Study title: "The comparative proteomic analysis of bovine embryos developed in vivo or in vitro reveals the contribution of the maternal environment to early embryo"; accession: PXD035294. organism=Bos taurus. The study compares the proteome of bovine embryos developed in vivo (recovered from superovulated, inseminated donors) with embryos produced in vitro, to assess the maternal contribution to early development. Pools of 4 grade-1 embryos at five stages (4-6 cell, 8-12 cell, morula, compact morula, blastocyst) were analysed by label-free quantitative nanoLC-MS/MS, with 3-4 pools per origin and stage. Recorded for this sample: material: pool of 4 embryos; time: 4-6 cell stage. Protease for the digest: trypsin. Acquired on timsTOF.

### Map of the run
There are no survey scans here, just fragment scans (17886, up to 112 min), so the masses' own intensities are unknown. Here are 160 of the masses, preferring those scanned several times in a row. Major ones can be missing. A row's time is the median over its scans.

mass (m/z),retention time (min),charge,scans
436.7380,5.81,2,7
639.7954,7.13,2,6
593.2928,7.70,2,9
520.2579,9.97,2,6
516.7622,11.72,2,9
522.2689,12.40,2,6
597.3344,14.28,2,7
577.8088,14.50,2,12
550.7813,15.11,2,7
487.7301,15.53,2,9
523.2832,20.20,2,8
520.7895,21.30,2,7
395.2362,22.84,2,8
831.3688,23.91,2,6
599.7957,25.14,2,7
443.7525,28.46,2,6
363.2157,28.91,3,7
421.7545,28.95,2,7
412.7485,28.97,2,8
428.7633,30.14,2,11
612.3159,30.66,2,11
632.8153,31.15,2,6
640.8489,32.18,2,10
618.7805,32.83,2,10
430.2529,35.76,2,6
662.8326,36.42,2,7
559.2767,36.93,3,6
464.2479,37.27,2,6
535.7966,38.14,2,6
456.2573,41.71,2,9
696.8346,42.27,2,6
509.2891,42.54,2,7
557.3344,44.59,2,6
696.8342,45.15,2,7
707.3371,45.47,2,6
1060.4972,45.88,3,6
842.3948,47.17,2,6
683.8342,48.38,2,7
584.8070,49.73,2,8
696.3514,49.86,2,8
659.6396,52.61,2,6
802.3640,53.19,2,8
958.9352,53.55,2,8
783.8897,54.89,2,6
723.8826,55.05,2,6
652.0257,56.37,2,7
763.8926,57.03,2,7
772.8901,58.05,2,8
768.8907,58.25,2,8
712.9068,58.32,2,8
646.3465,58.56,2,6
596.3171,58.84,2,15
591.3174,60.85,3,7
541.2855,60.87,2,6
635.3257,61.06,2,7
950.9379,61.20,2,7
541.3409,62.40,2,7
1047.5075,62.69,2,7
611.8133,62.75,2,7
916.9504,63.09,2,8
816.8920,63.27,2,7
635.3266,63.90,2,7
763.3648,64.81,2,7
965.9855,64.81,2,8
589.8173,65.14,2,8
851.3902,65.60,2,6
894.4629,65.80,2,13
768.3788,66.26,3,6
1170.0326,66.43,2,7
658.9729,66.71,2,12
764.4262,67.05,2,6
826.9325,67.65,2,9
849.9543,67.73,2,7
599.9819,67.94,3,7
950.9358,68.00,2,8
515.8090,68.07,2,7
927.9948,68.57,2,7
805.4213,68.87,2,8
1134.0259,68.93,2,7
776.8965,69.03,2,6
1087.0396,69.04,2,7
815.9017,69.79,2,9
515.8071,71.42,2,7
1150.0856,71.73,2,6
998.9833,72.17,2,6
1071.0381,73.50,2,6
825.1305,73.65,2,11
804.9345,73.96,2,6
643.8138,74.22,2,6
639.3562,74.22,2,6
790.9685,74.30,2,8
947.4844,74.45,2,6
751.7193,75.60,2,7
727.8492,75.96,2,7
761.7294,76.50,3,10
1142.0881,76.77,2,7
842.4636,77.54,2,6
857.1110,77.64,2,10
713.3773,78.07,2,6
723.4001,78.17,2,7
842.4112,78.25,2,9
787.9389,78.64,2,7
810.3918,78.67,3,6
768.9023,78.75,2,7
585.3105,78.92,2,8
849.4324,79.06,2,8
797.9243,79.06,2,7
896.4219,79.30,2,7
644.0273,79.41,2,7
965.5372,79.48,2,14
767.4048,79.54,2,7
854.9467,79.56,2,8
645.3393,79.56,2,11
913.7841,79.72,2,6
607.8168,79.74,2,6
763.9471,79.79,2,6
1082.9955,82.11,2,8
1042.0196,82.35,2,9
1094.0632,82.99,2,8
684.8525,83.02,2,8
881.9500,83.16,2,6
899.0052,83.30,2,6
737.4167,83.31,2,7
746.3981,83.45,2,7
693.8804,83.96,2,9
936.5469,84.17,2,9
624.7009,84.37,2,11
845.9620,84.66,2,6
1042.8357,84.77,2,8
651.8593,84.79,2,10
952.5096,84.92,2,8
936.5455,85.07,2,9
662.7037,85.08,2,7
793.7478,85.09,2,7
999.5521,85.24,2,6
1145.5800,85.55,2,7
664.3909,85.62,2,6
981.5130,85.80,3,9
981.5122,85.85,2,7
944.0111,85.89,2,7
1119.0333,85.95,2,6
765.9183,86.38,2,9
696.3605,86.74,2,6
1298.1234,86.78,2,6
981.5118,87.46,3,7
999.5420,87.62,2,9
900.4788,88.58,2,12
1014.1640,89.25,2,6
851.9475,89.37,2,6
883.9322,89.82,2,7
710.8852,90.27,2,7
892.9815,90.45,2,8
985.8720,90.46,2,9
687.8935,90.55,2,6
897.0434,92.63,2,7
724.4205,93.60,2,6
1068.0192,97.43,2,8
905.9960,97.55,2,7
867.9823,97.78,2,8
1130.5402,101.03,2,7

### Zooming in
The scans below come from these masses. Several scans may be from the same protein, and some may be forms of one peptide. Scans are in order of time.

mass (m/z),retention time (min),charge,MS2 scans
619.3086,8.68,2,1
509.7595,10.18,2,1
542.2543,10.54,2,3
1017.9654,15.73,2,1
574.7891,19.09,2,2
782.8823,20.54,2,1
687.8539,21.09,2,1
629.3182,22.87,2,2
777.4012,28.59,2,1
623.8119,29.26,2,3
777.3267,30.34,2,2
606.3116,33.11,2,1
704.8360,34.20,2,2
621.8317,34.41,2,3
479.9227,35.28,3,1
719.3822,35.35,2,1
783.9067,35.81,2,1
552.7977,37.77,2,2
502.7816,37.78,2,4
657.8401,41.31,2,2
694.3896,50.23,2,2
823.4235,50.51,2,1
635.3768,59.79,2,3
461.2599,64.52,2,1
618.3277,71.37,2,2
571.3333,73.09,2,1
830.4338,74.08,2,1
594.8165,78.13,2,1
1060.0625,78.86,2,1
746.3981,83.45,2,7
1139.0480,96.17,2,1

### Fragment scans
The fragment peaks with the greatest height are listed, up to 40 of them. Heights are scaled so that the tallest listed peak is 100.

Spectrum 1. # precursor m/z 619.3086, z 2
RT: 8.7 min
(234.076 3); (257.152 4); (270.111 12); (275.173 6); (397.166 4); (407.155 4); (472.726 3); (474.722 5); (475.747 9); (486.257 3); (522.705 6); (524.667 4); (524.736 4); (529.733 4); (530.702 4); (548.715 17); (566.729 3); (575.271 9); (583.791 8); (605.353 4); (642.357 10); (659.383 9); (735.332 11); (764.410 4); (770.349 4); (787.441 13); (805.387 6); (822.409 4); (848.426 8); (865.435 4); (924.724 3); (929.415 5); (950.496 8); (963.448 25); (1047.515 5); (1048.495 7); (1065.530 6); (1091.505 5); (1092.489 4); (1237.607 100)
Fragment matches:
275.173	y(2)
659.383	y(5)
787.441	y(6)
950.496	y(7)
475.747	y(7)^2
1065.530	y(8)
583.791	y(9)^2
735.332	b(6)
848.426	b(7)
963.448	b(8)
1091.505	b(9)
486.257	y(4)-17
642.357	y(5)-17
1047.515	y(8)-18
1048.495	y(8)-17
575.271	y(9)-17^2
270.111	b(3)-18
1237.607	precursor
407.155	int. DYQ
Interpretation: ATDYQRLDQK, probability 0.99

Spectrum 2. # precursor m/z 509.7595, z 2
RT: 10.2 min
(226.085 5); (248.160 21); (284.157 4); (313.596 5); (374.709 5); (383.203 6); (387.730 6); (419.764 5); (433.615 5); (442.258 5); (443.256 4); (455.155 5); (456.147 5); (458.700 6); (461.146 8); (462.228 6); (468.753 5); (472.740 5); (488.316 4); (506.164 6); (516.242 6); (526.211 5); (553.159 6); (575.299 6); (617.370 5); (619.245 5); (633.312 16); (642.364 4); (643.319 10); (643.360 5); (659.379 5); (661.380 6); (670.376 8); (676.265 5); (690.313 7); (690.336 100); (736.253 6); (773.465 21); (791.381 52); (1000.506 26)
Fragment matches:
248.160	y(2)
633.312	y(7)
690.336	y(8)
791.381	y(9)
443.256	y(5)-18
472.740	y(11)-17^2
Interpretation: GGLTGGDGGVTK, probability 0.90

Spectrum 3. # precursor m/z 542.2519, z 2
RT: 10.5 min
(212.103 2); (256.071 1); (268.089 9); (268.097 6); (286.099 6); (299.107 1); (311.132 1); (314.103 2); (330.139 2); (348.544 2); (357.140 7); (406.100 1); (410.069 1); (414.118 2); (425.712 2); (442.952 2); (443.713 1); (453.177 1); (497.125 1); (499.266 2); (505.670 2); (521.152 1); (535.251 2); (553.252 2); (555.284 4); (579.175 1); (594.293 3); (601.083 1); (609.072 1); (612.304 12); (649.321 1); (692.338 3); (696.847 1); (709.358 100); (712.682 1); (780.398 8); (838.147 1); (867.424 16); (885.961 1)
Fragment matches:
555.284	y(5)
612.304	y(6)
709.358	y(7)
780.398	y(8)
867.424	y(9)
594.293	y(6)-18
692.338	y(7)-17
286.099	b(3)-18
357.140	b(4)-18
212.103	int. PGG
Interpretation: DTSAPGGPPER, probability 0.99

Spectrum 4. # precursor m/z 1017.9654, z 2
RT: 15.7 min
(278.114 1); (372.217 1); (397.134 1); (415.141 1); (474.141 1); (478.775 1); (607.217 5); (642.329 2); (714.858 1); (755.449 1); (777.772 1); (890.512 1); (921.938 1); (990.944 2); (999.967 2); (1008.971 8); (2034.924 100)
Fragment matches:
607.217	y(6)
755.449	b(7)
714.858	b(14)^2
921.938	b(18)^2
642.329	b(13)-17^2
1008.971	precursor-18^2
2034.924	precursor
Interpretation: HPKPVPVSNAEGSQPDDSSS, probability 0.60; or something else, probability 0.40

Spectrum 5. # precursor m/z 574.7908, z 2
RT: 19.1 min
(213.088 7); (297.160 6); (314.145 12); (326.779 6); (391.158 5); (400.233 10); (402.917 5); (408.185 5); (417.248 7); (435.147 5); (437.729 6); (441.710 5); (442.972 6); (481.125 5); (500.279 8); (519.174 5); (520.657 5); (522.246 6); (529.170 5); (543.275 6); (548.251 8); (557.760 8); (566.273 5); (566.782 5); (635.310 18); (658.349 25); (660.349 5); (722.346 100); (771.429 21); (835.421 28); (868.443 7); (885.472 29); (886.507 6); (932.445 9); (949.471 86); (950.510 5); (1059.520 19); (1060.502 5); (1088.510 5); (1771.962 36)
Fragment matches:
417.248	y(3)
635.310	y(5)
722.346	y(6)
835.421	y(7)
949.471	y(8)
314.145	b(3)
500.279	y(4)-64
658.349	y(6)-64
771.429	y(7)-64
885.472	y(8)-64
932.445	y(8)-17
1059.520	y(9)-18
1060.502	y(9)-17
566.273	precursor-17^2
Interpretation: AQNLSAM(+15.99)EIR, probability 0.99

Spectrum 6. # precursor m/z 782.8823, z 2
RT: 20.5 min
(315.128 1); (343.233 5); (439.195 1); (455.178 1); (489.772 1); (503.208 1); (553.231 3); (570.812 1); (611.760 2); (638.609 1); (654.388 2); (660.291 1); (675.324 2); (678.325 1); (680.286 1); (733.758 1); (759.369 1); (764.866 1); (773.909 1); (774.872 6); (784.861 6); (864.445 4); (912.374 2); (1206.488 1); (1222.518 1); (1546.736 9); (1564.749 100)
Fragment matches:
343.233	y(3)
439.195	b(4)
553.231	b(5)
912.374	b(8)
1222.518	b(11)
611.760	b(11)^2
660.291	b(12)^2
1564.749	precursor
Interpretation: HSDVNTEENPVPVK, probability 0.90

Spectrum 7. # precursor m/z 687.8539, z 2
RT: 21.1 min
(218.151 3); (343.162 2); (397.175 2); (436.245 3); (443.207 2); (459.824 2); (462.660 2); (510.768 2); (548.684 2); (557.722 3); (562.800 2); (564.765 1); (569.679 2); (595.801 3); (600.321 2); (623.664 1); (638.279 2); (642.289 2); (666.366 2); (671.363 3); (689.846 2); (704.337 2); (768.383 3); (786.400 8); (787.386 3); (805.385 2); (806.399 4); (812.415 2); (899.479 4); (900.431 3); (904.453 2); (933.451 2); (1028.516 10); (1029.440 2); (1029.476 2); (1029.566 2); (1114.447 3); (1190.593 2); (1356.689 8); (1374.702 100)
Fragment matches:
218.151	y(2)
704.337	y(6)
805.385	y(7)
904.453	y(8)
671.363	b(7)
786.400	b(8)
899.479	b(9)
1028.516	b(10)
787.386	y(7)-18
768.383	b(8)-18
1374.702	precursor
Interpretation: KGPSTVTDLEEAK, probability 0.99

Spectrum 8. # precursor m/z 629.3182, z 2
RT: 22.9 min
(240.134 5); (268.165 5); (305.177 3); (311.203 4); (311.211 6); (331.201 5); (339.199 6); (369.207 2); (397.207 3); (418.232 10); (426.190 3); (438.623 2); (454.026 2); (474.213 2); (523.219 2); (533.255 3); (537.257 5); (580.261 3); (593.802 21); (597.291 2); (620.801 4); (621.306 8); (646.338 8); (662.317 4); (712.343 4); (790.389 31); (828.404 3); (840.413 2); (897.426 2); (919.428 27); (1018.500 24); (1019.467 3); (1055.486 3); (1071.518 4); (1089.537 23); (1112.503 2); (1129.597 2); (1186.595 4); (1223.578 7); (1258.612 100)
Fragment matches:
331.201	y(3)
418.232	y(4)
533.255	y(5)
646.338	y(6)
790.389	y(8)
919.428	y(9)
1018.500	y(10)
1089.537	y(11)
1186.595	y(12)
593.802	y(12)^2
240.134	b(3)
339.199	b(4)
840.413	b(9)
1071.518	y(11)-18
620.801	precursor-17^2
268.165	int. PAV
397.207	int. PAVE
Interpretation: APAVEGSLDSPSK, probability 0.99

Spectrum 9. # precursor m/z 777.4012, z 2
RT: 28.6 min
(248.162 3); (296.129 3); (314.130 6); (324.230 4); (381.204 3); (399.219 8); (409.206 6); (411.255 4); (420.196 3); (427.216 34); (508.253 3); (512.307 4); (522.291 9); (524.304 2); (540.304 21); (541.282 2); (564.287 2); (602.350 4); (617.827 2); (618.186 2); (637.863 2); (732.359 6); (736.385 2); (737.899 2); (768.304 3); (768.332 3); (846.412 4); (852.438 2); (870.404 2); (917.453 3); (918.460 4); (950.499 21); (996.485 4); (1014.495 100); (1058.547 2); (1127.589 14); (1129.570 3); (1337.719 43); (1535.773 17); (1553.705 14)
Fragment matches:
248.162	y(2)
732.359	y(6)
846.412	y(7)
917.453	y(8)
1014.495	y(9)
1127.589	y(10)
564.287	y(10)^2
1337.719	y(12)
314.130	b(3)
427.216	b(4)
540.304	b(5)
1058.547	b(10)
950.499	y(9)-64
996.485	y(9)-18
296.129	b(3)-18
409.206	b(4)-18
522.291	b(5)-18
399.219	a(4)
512.307	a(5)
411.255	int. SPLL
420.196	int. PANH
Interpretation: ESPLLPANHVTM(+15.99)TK, probability 0.99

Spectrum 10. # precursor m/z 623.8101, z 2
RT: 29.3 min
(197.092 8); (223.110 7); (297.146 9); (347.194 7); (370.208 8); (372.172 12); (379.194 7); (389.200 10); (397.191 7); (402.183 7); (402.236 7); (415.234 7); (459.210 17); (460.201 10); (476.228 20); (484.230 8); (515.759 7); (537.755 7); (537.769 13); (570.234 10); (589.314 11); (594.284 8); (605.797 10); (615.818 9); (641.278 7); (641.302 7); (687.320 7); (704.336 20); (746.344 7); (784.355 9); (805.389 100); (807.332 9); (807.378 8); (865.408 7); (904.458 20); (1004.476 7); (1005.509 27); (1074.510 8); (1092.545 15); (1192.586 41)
Relative to scan 7, this peptide measures about 128.09 Da lighter. Recurring here: scan 7's y(6), y(7) and y(8).
Fragment matches:
347.194	y(3)
476.228	y(4)
589.314	y(5)
704.336	y(6)
805.389	y(7)
904.458	y(8)
1005.509	y(9)
1092.545	y(10)
459.210	y(4)-17
687.320	y(6)-17
1074.510	y(10)-18
537.769	y(10)-18^2
372.172	int. LEE
389.200	int. STVT
Interpretation: GPSTVTDLEEAK, probability 0.99

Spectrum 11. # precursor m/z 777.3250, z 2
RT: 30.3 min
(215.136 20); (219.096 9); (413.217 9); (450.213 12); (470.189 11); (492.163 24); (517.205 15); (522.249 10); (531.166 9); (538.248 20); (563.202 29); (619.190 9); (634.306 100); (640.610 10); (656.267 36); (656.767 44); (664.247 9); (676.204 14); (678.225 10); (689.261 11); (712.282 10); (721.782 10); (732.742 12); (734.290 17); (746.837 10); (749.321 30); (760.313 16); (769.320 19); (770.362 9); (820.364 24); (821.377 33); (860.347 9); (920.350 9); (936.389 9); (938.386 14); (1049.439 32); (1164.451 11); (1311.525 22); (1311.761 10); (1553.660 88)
Fragment matches:
450.213	y(4)
634.306	y(6)
749.321	y(7)
820.364	y(8)
1049.439	y(10)
1164.451	y(11)
1311.525	y(12)
656.267	y(12)^2
734.290	b(6)
920.350	b(8)
712.282	y(13)-17^2
215.136	a(2)
656.767	y(12)^2 iso1
Interpretation: IEFDNDADPSSESK, probability 0.99

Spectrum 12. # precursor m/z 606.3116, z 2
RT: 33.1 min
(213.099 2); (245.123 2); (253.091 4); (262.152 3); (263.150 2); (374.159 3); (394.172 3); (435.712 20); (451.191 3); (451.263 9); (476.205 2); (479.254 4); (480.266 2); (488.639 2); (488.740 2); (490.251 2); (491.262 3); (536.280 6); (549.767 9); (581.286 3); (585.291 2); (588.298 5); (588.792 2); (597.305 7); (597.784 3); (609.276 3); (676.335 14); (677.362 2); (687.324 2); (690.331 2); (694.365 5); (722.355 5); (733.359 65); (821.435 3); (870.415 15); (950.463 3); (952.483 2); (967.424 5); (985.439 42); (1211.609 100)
Fragment matches:
262.152	y(2)
490.251	y(4)
676.335	y(5)
733.359	y(6)
870.415	y(7)
435.712	y(7)^2
985.439	y(8)
549.767	y(9)^2
479.254	b(4)
536.280	b(5)
722.355	b(6)
821.435	b(7)
950.463	b(8)
245.123	y(2)-17
374.159	y(3)-17
967.424	y(8)-18
451.263	a(4)
694.365	a(6)
597.305	precursor-18^2
597.784	precursor-17^2
1211.609	precursor
253.091	int. DH
Interpretation: LLDHGWVESR, probability 0.99

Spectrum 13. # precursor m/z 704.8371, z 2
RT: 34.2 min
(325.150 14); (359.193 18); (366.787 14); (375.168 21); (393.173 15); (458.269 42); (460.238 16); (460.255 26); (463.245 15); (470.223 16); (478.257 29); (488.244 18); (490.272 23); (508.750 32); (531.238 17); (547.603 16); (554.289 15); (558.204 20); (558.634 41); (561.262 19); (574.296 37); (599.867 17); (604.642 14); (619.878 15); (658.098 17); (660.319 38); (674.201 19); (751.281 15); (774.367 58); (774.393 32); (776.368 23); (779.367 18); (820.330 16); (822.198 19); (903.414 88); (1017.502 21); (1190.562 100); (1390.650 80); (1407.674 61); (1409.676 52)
Fragment matches:
458.269	y(4)
660.319	y(6)
774.367	y(7)
903.414	y(8)
508.750	y(9)^2
1190.562	y(11)
393.173	b(4)
375.168	b(4)-18
488.244	b(5)-18
Interpretation: FASSLENSDSPVR, probability 0.99

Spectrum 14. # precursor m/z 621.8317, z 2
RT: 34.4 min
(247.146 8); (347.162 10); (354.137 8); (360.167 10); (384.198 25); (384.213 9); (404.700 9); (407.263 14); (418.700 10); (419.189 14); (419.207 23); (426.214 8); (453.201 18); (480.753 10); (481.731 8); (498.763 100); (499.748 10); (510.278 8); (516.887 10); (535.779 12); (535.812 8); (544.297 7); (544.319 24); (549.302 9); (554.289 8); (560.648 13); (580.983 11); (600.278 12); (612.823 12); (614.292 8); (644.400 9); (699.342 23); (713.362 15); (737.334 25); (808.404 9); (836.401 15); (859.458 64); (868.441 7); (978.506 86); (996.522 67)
Fragment matches:
407.263	y(3)
544.319	y(4)
859.458	y(7)
996.522	y(8)
498.763	y(8)^2
247.146	b(2)
384.198	b(3)
600.278	b(5)
699.342	b(6)
836.401	b(7)
418.700	b(7)^2
978.506	y(8)-18
808.404	a(7)
612.823	precursor-18^2
354.137	int. HTD
Interpretation: FVHTDVHFLK, probability 0.99

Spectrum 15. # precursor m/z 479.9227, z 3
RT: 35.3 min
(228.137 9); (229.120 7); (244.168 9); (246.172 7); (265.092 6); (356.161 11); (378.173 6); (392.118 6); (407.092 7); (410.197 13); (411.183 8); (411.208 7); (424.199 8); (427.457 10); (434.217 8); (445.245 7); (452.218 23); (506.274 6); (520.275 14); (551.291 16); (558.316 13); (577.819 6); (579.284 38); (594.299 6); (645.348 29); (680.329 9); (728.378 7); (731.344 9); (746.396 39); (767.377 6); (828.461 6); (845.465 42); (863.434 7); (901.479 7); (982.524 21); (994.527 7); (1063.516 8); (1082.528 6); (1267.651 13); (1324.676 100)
Fragment matches:
244.168	y(2)
558.316	y(5)
645.348	y(6)
746.396	y(7)
845.465	y(8)
982.524	y(9)
520.275	y(10)^2
1267.651	y(12)
1324.676	y(13)
728.378	y(7)-18
Interpretation: IGDLGHVTSISNPK, probability 0.99

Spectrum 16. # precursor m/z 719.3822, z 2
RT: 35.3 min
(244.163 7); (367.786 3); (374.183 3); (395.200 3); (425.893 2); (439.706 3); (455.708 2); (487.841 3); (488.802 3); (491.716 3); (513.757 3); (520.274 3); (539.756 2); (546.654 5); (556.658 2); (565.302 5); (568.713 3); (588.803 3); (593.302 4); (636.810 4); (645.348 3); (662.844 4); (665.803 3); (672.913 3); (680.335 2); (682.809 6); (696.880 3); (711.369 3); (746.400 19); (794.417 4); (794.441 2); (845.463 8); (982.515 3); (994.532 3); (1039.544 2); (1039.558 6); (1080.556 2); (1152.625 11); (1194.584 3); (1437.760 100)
Same neutral mass as scan 15, at another charge and at about the same time. Recurring here: that scan's y(2), y(6), y(7), y(8), y(9) and y(10)^2.
Fragment matches:
244.163	y(2)
645.348	y(6)
746.400	y(7)
845.463	y(8)
982.515	y(9)
1039.558	y(10)
520.274	y(10)^2
1152.625	y(11)
662.844	y(13)^2
593.302	b(6)
1080.556	b(11)
1194.584	b(12)
588.803	b(12)-18^2
565.302	a(6)
1437.760	precursor
395.200	int. GHVT
Interpretation: IGDLGHVTSISNPK, probability 0.99

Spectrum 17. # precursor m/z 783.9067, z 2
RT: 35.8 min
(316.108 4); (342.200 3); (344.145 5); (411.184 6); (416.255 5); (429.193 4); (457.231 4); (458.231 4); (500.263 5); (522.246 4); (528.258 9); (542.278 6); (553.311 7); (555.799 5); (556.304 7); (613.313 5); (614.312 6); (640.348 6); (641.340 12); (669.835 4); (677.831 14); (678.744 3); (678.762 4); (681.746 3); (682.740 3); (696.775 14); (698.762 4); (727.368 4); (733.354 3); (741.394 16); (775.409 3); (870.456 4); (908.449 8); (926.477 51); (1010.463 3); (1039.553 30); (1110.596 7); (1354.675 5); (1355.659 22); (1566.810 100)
Fragment matches:
416.255	y(3)
553.311	y(4)
640.348	y(5)
741.394	y(6)
926.477	y(8)
1039.553	y(9)
1110.596	y(10)
555.799	y(10)^2
613.313	y(11)^2
1354.675	y(12)
677.831	y(12)^2
727.368	y(13)^2
342.200	b(3)
457.231	b(4)
528.258	b(5)
641.340	b(6)
908.449	y(8)-18
775.409	precursor-17^2
1566.810	precursor
344.145	int. VED
429.193	int. EDAL
Interpretation: LVEDALGQTSHQLR, probability 0.99

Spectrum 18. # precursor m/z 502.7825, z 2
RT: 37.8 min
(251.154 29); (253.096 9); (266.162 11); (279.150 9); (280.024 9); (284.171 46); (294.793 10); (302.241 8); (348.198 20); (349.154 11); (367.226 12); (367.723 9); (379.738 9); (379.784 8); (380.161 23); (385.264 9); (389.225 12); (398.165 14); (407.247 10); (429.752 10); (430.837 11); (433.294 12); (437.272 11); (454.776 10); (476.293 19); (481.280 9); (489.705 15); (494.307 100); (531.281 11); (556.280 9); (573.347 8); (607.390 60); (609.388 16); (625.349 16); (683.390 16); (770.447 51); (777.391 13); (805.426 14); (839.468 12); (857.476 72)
Fragment matches:
284.171	y(2)
494.307	y(4)
607.390	y(5)
770.447	y(6)
857.476	y(7)
398.165	b(3)
476.293	y(4)-18
839.468	y(7)-18
380.161	b(3)-18
348.198	int. PIH
Interpretation: FSYLPIHK, probability 0.99

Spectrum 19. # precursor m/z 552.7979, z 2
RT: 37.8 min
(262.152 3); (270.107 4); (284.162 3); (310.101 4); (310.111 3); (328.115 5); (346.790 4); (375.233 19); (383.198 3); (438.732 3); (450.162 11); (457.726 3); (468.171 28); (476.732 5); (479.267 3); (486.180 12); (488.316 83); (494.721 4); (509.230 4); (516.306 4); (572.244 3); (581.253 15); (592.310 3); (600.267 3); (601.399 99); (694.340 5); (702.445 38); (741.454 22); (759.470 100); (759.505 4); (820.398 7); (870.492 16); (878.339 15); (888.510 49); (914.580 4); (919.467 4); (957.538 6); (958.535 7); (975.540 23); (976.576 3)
Fragment matches:
262.152	y(2)
375.233	y(3)
488.316	y(4)
601.399	y(5)
702.445	y(6)
759.470	y(7)
888.510	y(8)
975.540	y(9)
741.454	y(7)-18
870.492	y(8)-18
957.538	y(9)-18
479.267	y(9)-18^2
328.115	b(3)-18
486.180	b(5)-18
Interpretation: ESEGTLLLSR, probability 0.99

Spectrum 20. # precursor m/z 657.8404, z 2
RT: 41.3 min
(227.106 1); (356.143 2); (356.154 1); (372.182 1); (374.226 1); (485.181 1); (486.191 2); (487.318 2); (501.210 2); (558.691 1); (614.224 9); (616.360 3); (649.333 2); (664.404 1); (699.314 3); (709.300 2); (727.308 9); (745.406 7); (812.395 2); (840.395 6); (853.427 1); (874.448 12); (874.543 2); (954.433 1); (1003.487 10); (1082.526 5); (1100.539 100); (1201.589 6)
Fragment matches:
487.318	y(4)
616.360	y(5)
745.406	y(6)
874.448	y(7)
1003.487	y(8)
1100.539	y(9)
1201.589	y(10)
699.314	b(6)
1082.526	y(9)-18
649.333	precursor-17^2
356.143	int. PEE
485.181	int. PEEE
614.224	int. PEEEE
727.308	int. PEEEEI
Interpretation: LTPEEEEILNK, probability 0.99

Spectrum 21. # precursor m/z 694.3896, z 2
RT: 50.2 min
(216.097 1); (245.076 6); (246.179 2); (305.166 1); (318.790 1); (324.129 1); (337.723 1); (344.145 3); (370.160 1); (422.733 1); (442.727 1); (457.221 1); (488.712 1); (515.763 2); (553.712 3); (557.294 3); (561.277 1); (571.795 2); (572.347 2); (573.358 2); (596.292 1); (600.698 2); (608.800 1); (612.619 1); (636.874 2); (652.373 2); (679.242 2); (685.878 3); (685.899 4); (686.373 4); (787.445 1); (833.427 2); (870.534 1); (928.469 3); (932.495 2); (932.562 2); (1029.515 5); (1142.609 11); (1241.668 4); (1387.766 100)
Fragment matches:
246.179	y(2)
572.347	y(10)^2
636.874	y(11)^2
245.076	b(2)
344.145	b(3)
457.221	b(4)
928.469	b(8)
1029.515	b(9)
1142.609	b(10)
571.795	b(10)^2
1241.668	b(11)
685.878	precursor-17^2
1387.766	precursor
686.373	precursor-17^2 iso1
Interpretation: DEVITRVDTIVK, probability 0.99

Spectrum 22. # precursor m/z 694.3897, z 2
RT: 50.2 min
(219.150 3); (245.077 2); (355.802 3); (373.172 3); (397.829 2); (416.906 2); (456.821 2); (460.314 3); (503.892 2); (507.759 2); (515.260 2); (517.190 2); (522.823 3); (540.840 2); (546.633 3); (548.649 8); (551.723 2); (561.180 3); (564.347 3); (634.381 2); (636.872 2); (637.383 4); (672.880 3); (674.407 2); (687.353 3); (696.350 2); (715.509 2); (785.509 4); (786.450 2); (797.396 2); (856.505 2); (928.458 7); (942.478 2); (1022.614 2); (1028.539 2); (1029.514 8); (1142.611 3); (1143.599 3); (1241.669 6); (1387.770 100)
The same precursor as scan 21 and at about the same time. The peaks in common include scan 21's b(2), b(8), b(9), b(10), b(11) and y(11)^2.
Fragment matches:
460.314	y(4)
674.407	y(6)
522.823	y(9)^2
636.872	y(11)^2
245.077	b(2)
928.458	b(8)
1029.514	b(9)
515.260	b(9)^2
1142.611	b(10)
1241.669	b(11)
1387.770	precursor
Interpretation: DEVITRVDTIVK, probability 0.99

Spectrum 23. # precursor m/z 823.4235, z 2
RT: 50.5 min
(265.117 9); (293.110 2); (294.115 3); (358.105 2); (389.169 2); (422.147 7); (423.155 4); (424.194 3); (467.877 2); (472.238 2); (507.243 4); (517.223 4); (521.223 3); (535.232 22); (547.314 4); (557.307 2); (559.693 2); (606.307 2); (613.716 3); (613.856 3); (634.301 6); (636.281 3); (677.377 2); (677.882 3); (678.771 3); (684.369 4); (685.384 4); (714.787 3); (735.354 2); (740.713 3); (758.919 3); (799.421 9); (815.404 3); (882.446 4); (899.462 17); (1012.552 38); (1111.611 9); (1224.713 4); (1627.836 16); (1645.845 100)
Fragment matches:
547.314	y(5)
684.369	y(6)
899.462	y(8)
1012.552	y(9)
1111.611	y(10)
1224.713	y(11)
677.377	y(12)^2
758.919	y(13)^2
293.110	b(2)
422.147	b(3)
535.232	b(4)
634.301	b(5)
882.446	y(8)-17
517.223	b(4)-18
265.117	a(2)
507.243	a(4)
606.307	a(5)
1645.845	precursor
677.882	y(12)^2 iso1
Interpretation: EYELVLTNHASLTR, probability 0.99

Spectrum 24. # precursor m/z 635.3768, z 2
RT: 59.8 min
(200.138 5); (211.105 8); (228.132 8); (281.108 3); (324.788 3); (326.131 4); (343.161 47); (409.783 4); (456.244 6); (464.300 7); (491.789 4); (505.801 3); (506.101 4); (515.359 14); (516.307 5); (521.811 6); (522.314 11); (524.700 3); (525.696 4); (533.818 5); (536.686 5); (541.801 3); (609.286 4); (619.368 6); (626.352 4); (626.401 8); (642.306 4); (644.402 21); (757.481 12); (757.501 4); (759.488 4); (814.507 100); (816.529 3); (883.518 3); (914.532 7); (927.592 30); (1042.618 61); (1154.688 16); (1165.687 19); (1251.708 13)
Fragment matches:
515.359	y(4)
644.402	y(5)
757.501	y(6)
814.507	y(7)
927.592	y(8)
464.300	y(8)^2
1042.618	y(9)
521.811	y(9)^2
228.132	b(2)
343.161	b(3)
456.244	b(4)
626.352	b(6)
626.401	y(5)-18
211.105	b(2)-17
326.131	b(3)-17
200.138	a(2)
Interpretation: NLDIGLELVRK, probability 0.99

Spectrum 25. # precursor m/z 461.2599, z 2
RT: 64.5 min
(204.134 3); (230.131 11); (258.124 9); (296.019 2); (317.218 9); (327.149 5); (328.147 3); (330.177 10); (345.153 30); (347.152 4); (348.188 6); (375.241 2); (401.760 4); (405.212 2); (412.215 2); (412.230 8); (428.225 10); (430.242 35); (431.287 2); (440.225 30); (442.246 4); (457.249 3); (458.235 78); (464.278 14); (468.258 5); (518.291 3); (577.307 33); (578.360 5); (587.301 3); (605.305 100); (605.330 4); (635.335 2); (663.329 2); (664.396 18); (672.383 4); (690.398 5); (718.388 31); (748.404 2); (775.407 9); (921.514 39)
Fragment matches:
204.134	y(2)
317.218	y(3)
464.278	y(4)
458.235	b(4)
605.305	b(5)
718.388	b(6)
775.407	b(7)
440.225	b(4)-18
587.301	b(5)-18
430.242	a(4)
577.307	a(5)
690.398	a(6)
921.514	precursor
Interpretation: MLVNFLGK, probability 0.30; or QFLKSNGK, probability 0.05; or something else, probability 0.65
More than one sequence is compatible with the scan.

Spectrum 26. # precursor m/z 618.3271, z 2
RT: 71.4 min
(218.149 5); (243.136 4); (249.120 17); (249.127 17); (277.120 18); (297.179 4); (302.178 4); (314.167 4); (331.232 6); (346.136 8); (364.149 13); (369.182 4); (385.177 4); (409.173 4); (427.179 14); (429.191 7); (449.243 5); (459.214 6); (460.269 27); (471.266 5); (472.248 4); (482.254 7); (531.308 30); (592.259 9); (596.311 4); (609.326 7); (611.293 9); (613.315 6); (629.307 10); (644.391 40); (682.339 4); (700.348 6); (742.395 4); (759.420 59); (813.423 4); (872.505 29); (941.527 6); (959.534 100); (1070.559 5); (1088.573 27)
Fragment matches:
218.149	y(2)
331.232	y(3)
460.269	y(4)
531.308	y(5)
644.391	y(6)
759.420	y(7)
872.505	y(8)
959.534	y(9)
1088.573	y(10)
277.120	b(2)
364.149	b(3)
592.259	b(5)
742.395	y(7)-17
941.527	y(9)-18
471.266	y(9)-18^2
1070.559	y(10)-18
346.136	b(3)-18
459.214	b(4)-18
249.120	a(2)
609.326	precursor-18^2
314.167	int. LAE
Interpretation: FESLDLAELAK, probability 0.99

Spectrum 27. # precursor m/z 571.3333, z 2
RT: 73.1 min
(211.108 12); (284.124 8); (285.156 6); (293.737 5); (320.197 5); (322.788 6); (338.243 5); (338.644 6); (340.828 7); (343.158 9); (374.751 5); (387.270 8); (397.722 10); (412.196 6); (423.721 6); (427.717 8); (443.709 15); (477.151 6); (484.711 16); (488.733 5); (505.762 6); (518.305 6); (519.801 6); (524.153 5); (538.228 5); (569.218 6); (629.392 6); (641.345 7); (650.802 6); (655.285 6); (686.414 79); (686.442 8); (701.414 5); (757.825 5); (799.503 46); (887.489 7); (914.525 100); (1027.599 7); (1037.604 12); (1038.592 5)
Compared with scan 24, this peptide measures about 128.09 Da lighter. The peaks in common include that scan's b(3). Shifted by that mass: that scan's y(4) to 387.270 (y(3) here), y(7) to 686.414 (y(6) here), y(8) to 799.503 (y(7) here), y(9) to 914.525 (y(8) here).
Fragment matches:
387.270	y(3)
629.392	y(5)
686.414	y(6)
799.503	y(7)
914.525	y(8)
1027.599	y(9)
343.158	b(3)
211.108	b(2)-17
Interpretation: NLDIGLELVR, probability 0.99

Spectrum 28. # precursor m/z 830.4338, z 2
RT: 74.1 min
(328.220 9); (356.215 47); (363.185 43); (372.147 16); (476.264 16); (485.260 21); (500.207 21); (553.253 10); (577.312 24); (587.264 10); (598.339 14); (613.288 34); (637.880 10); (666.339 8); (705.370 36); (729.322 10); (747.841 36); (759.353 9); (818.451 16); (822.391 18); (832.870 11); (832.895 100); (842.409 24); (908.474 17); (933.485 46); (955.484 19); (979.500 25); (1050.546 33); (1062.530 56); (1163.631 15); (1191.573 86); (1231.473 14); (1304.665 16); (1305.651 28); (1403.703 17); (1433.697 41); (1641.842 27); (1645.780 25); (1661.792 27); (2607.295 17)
Fragment matches:
363.185	y(3)
476.264	y(4)
577.312	y(5)
705.370	y(6)
818.451	y(7)
933.485	y(8)
1062.530	y(9)
1191.573	y(10)
1304.665	y(11)
1433.697	y(12)
356.215	b(3)
598.339	b(5)
842.409	b(7)
955.484	b(8)
328.220	a(3)
485.260	int. LELE
Interpretation: ILELEEDIQTISEK, probability 0.99

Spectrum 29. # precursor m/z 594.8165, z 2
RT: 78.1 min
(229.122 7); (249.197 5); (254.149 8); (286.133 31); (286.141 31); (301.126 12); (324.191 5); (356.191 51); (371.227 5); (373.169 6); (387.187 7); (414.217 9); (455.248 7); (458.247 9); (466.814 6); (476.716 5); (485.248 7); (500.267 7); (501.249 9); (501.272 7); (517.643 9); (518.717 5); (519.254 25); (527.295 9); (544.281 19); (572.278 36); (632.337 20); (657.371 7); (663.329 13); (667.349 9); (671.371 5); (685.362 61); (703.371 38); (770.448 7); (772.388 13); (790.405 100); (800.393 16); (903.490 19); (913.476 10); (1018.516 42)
Fragment matches:
356.191	y(3)
519.254	y(4)
632.337	y(5)
703.371	y(6)
790.405	y(7)
903.490	y(8)
1018.516	y(9)
286.141	b(3)
685.362	y(6)-18
772.388	y(7)-18
301.126	int. YH
387.187	int. DISA
485.248	int. ALYH
527.295	int. LYHL
Interpretation: GIDISALYHLS, probability 0.99

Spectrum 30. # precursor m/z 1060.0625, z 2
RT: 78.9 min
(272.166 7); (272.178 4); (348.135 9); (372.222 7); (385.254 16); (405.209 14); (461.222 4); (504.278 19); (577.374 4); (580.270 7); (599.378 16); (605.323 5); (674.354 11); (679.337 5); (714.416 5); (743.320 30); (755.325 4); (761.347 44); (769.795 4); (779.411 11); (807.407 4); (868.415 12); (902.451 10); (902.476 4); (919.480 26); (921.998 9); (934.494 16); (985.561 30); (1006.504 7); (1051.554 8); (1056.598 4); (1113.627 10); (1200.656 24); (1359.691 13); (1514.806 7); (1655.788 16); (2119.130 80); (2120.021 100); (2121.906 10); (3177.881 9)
Fragment matches:
272.166	y(2)
385.254	y(3)
599.378	y(5)
714.416	y(6)
985.561	y(9)
1056.598	y(10)
1113.627	y(11)
1200.656	y(12)
1514.806	y(15)
921.998	y(18)^2
405.209	b(3)
504.278	b(4)
605.323	b(5)
919.480	b(8)
1006.504	b(9)
674.354	b(6)-18
902.451	b(8)-17
1051.554	precursor-17^2
2119.130	precursor
Interpretation: LYQVTSNISGAGTLDLTLPR, probability 0.99

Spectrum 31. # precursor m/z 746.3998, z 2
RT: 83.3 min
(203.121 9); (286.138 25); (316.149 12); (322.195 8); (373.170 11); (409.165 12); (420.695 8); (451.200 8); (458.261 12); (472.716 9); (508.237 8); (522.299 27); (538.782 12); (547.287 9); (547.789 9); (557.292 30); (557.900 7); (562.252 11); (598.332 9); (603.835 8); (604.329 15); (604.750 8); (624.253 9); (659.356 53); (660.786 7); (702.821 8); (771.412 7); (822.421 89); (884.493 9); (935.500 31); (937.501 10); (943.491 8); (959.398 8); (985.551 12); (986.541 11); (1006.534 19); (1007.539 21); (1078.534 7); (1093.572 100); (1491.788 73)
Compared with scan 29, the neutral mass is about 303.17 Da heavier. The peaks in common include that scan's b(3). Shifted by that mass: that scan's y(3) to 659.356 (y(5) here), y(4) to 822.421 (y(6) here), y(5) to 935.500 (y(7) here), y(6) to 1006.534 (y(8) here), y(7) to 1093.572 (y(9) here).
Fragment matches:
522.299	y(4)
659.356	y(5)
822.421	y(6)
935.500	y(7)
1006.534	y(8)
1093.572	y(9)
547.287	y(9)^2
603.835	y(10)^2
286.138	b(3)
557.292	b(6)
538.782	y(9)-17^2
1491.788	precursor
316.149	int. DIS
547.789	y(9)^2 iso1
1007.539	y(8) iso1
Interpretation: GIDISALYHLSFR, probability 0.99

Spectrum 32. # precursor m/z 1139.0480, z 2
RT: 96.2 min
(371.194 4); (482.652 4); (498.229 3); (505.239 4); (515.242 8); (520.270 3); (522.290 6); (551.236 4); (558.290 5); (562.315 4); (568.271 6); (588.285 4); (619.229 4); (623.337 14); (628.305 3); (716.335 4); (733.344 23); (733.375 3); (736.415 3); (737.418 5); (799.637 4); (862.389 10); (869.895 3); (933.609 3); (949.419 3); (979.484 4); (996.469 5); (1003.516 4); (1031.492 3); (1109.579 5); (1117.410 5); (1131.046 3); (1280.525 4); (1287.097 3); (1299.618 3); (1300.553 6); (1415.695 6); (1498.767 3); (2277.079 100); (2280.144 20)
Fragment matches:
522.290	y(4)
623.337	y(5)
736.415	y(6)
1415.695	y(13)
1031.492	y(19)^2
515.242	b(5)
733.344	b(7)
862.389	b(8)
949.419	b(9)
1109.579	y(10)-17
568.271	b(6)-18
1280.525	b(12)-18
2277.079	precursor
Interpretation: SQALDAFESSDFTAAITFLDK, probability 0.90

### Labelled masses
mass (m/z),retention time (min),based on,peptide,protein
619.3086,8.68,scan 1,ATDYQRLDQK,Trans-golgi network protein 2 (F6RJ01)
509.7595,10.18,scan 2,GGLTGGDGGVTK,SVIL
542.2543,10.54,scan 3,DTSAPGGPPER,LNPK
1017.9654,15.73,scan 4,HPKPVPVSNAEGSQPDDSSS (uncertain),"PLIN2, if the peptide is right"
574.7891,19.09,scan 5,AQNLSAM(+15.99)EIR,IARS2
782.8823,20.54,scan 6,HSDVNTEENPVPVK,DDHD2
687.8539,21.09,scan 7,KGPSTVTDLEEAK,AP2A2
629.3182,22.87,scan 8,APAVEGSLDSPSK,SVIL
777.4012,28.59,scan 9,ESPLLPANHVTM(+15.99)TK,IARS2
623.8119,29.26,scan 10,GPSTVTDLEEAK,AP2A2
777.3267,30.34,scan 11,IEFDNDADPSSESK,ITGA6
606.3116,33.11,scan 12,LLDHGWVESR,D11LGP1
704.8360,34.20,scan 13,FASSLENSDSPVR,SVIL
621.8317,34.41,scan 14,FVHTDVHFLK,ITGA6
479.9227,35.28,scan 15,IGDLGHVTSISNPK,WEE2
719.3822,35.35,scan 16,IGDLGHVTSISNPK,WEE2
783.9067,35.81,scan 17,LVEDALGQTSHQLR,ARHGEF37
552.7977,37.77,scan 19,ESEGTLLLSR,TDRKH
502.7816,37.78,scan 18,FSYLPIHK,ITGA6
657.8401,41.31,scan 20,LTPEEEEILNK,RPS8
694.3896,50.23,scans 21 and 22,DEVITRVDTIVK,ITGB5
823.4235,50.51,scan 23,EYELVLTNHASLTR,D11LGP1
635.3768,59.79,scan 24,NLDIGLELVRK,TDRKH
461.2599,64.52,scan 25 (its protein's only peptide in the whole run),MLVNFLGK (only a guess),"OR5H36, if the peptide is right (rests on one peptide)"
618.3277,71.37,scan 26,FESLDLAELAK,FUNDC2
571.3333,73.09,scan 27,NLDIGLELVR,TDRKH
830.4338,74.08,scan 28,ILELEEDIQTISEK,CALCOCO1
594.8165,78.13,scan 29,GIDISALYHLS,ACCSL
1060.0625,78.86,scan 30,LYQVTSNISGAGTLDLTLPR,ARHGEF37
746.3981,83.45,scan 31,GIDISALYHLSFR,ACCSL
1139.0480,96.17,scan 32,SQALDAFESSDFTAAITFLDK,DNAJC3

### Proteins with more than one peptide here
- Scans 2, 8 and 13: 3 peptides of Supervillin (SVIL, O46385). These scans cover residues 890-902, 933-944 and 1090-1102 of its 2194 residues.
- Scans 5 and 9: 2 peptides of Isoleucine--tRNA ligase, mitochondrial (IARS2, G3MWG4). These scans cover residues 172-181 and 373-386 of its 1012 residues.
- Scans 7 and 10: 2 peptides of AP-2 complex subunit alpha-2 (AP2A2, Q0VCK5). These scans cover residues 620-632 of its 938 residues.
- Scans 11, 14 and 18: 3 peptides of Integrin alpha-6 (ITGA6, E1BFQ6). These scans cover residues 97-110, 653-662 and 691-698 of its 1130 residues.
- Scans 12 and 23: 2 peptides of LGP1 homolog (D11LGP1, Q0V7N5). These scans cover residues 347-360 and 417-426 of its 529 residues.
- Scans 17 and 30: 2 peptides of Rho guanine nucleotide exchange factor 37 (ARHGEF37, F1MJ96). These scans cover residues 459-472 and 509-528 of its 670 residues.
- Scans 19, 24 and 27: 3 peptides of Tudor and KH domain-containing protein (TDRKH, A0AAA9SM86). These scans cover residues 163-172 and 496-506 of its 577 residues.
- Scans 29 and 31: 2 peptides of 1-aminocyclopropane-1-carboxylate synthase homolog (inactive) like (ACCSL, A0AAA9T1J8). These scans cover residues 276-288 of its 723 residues.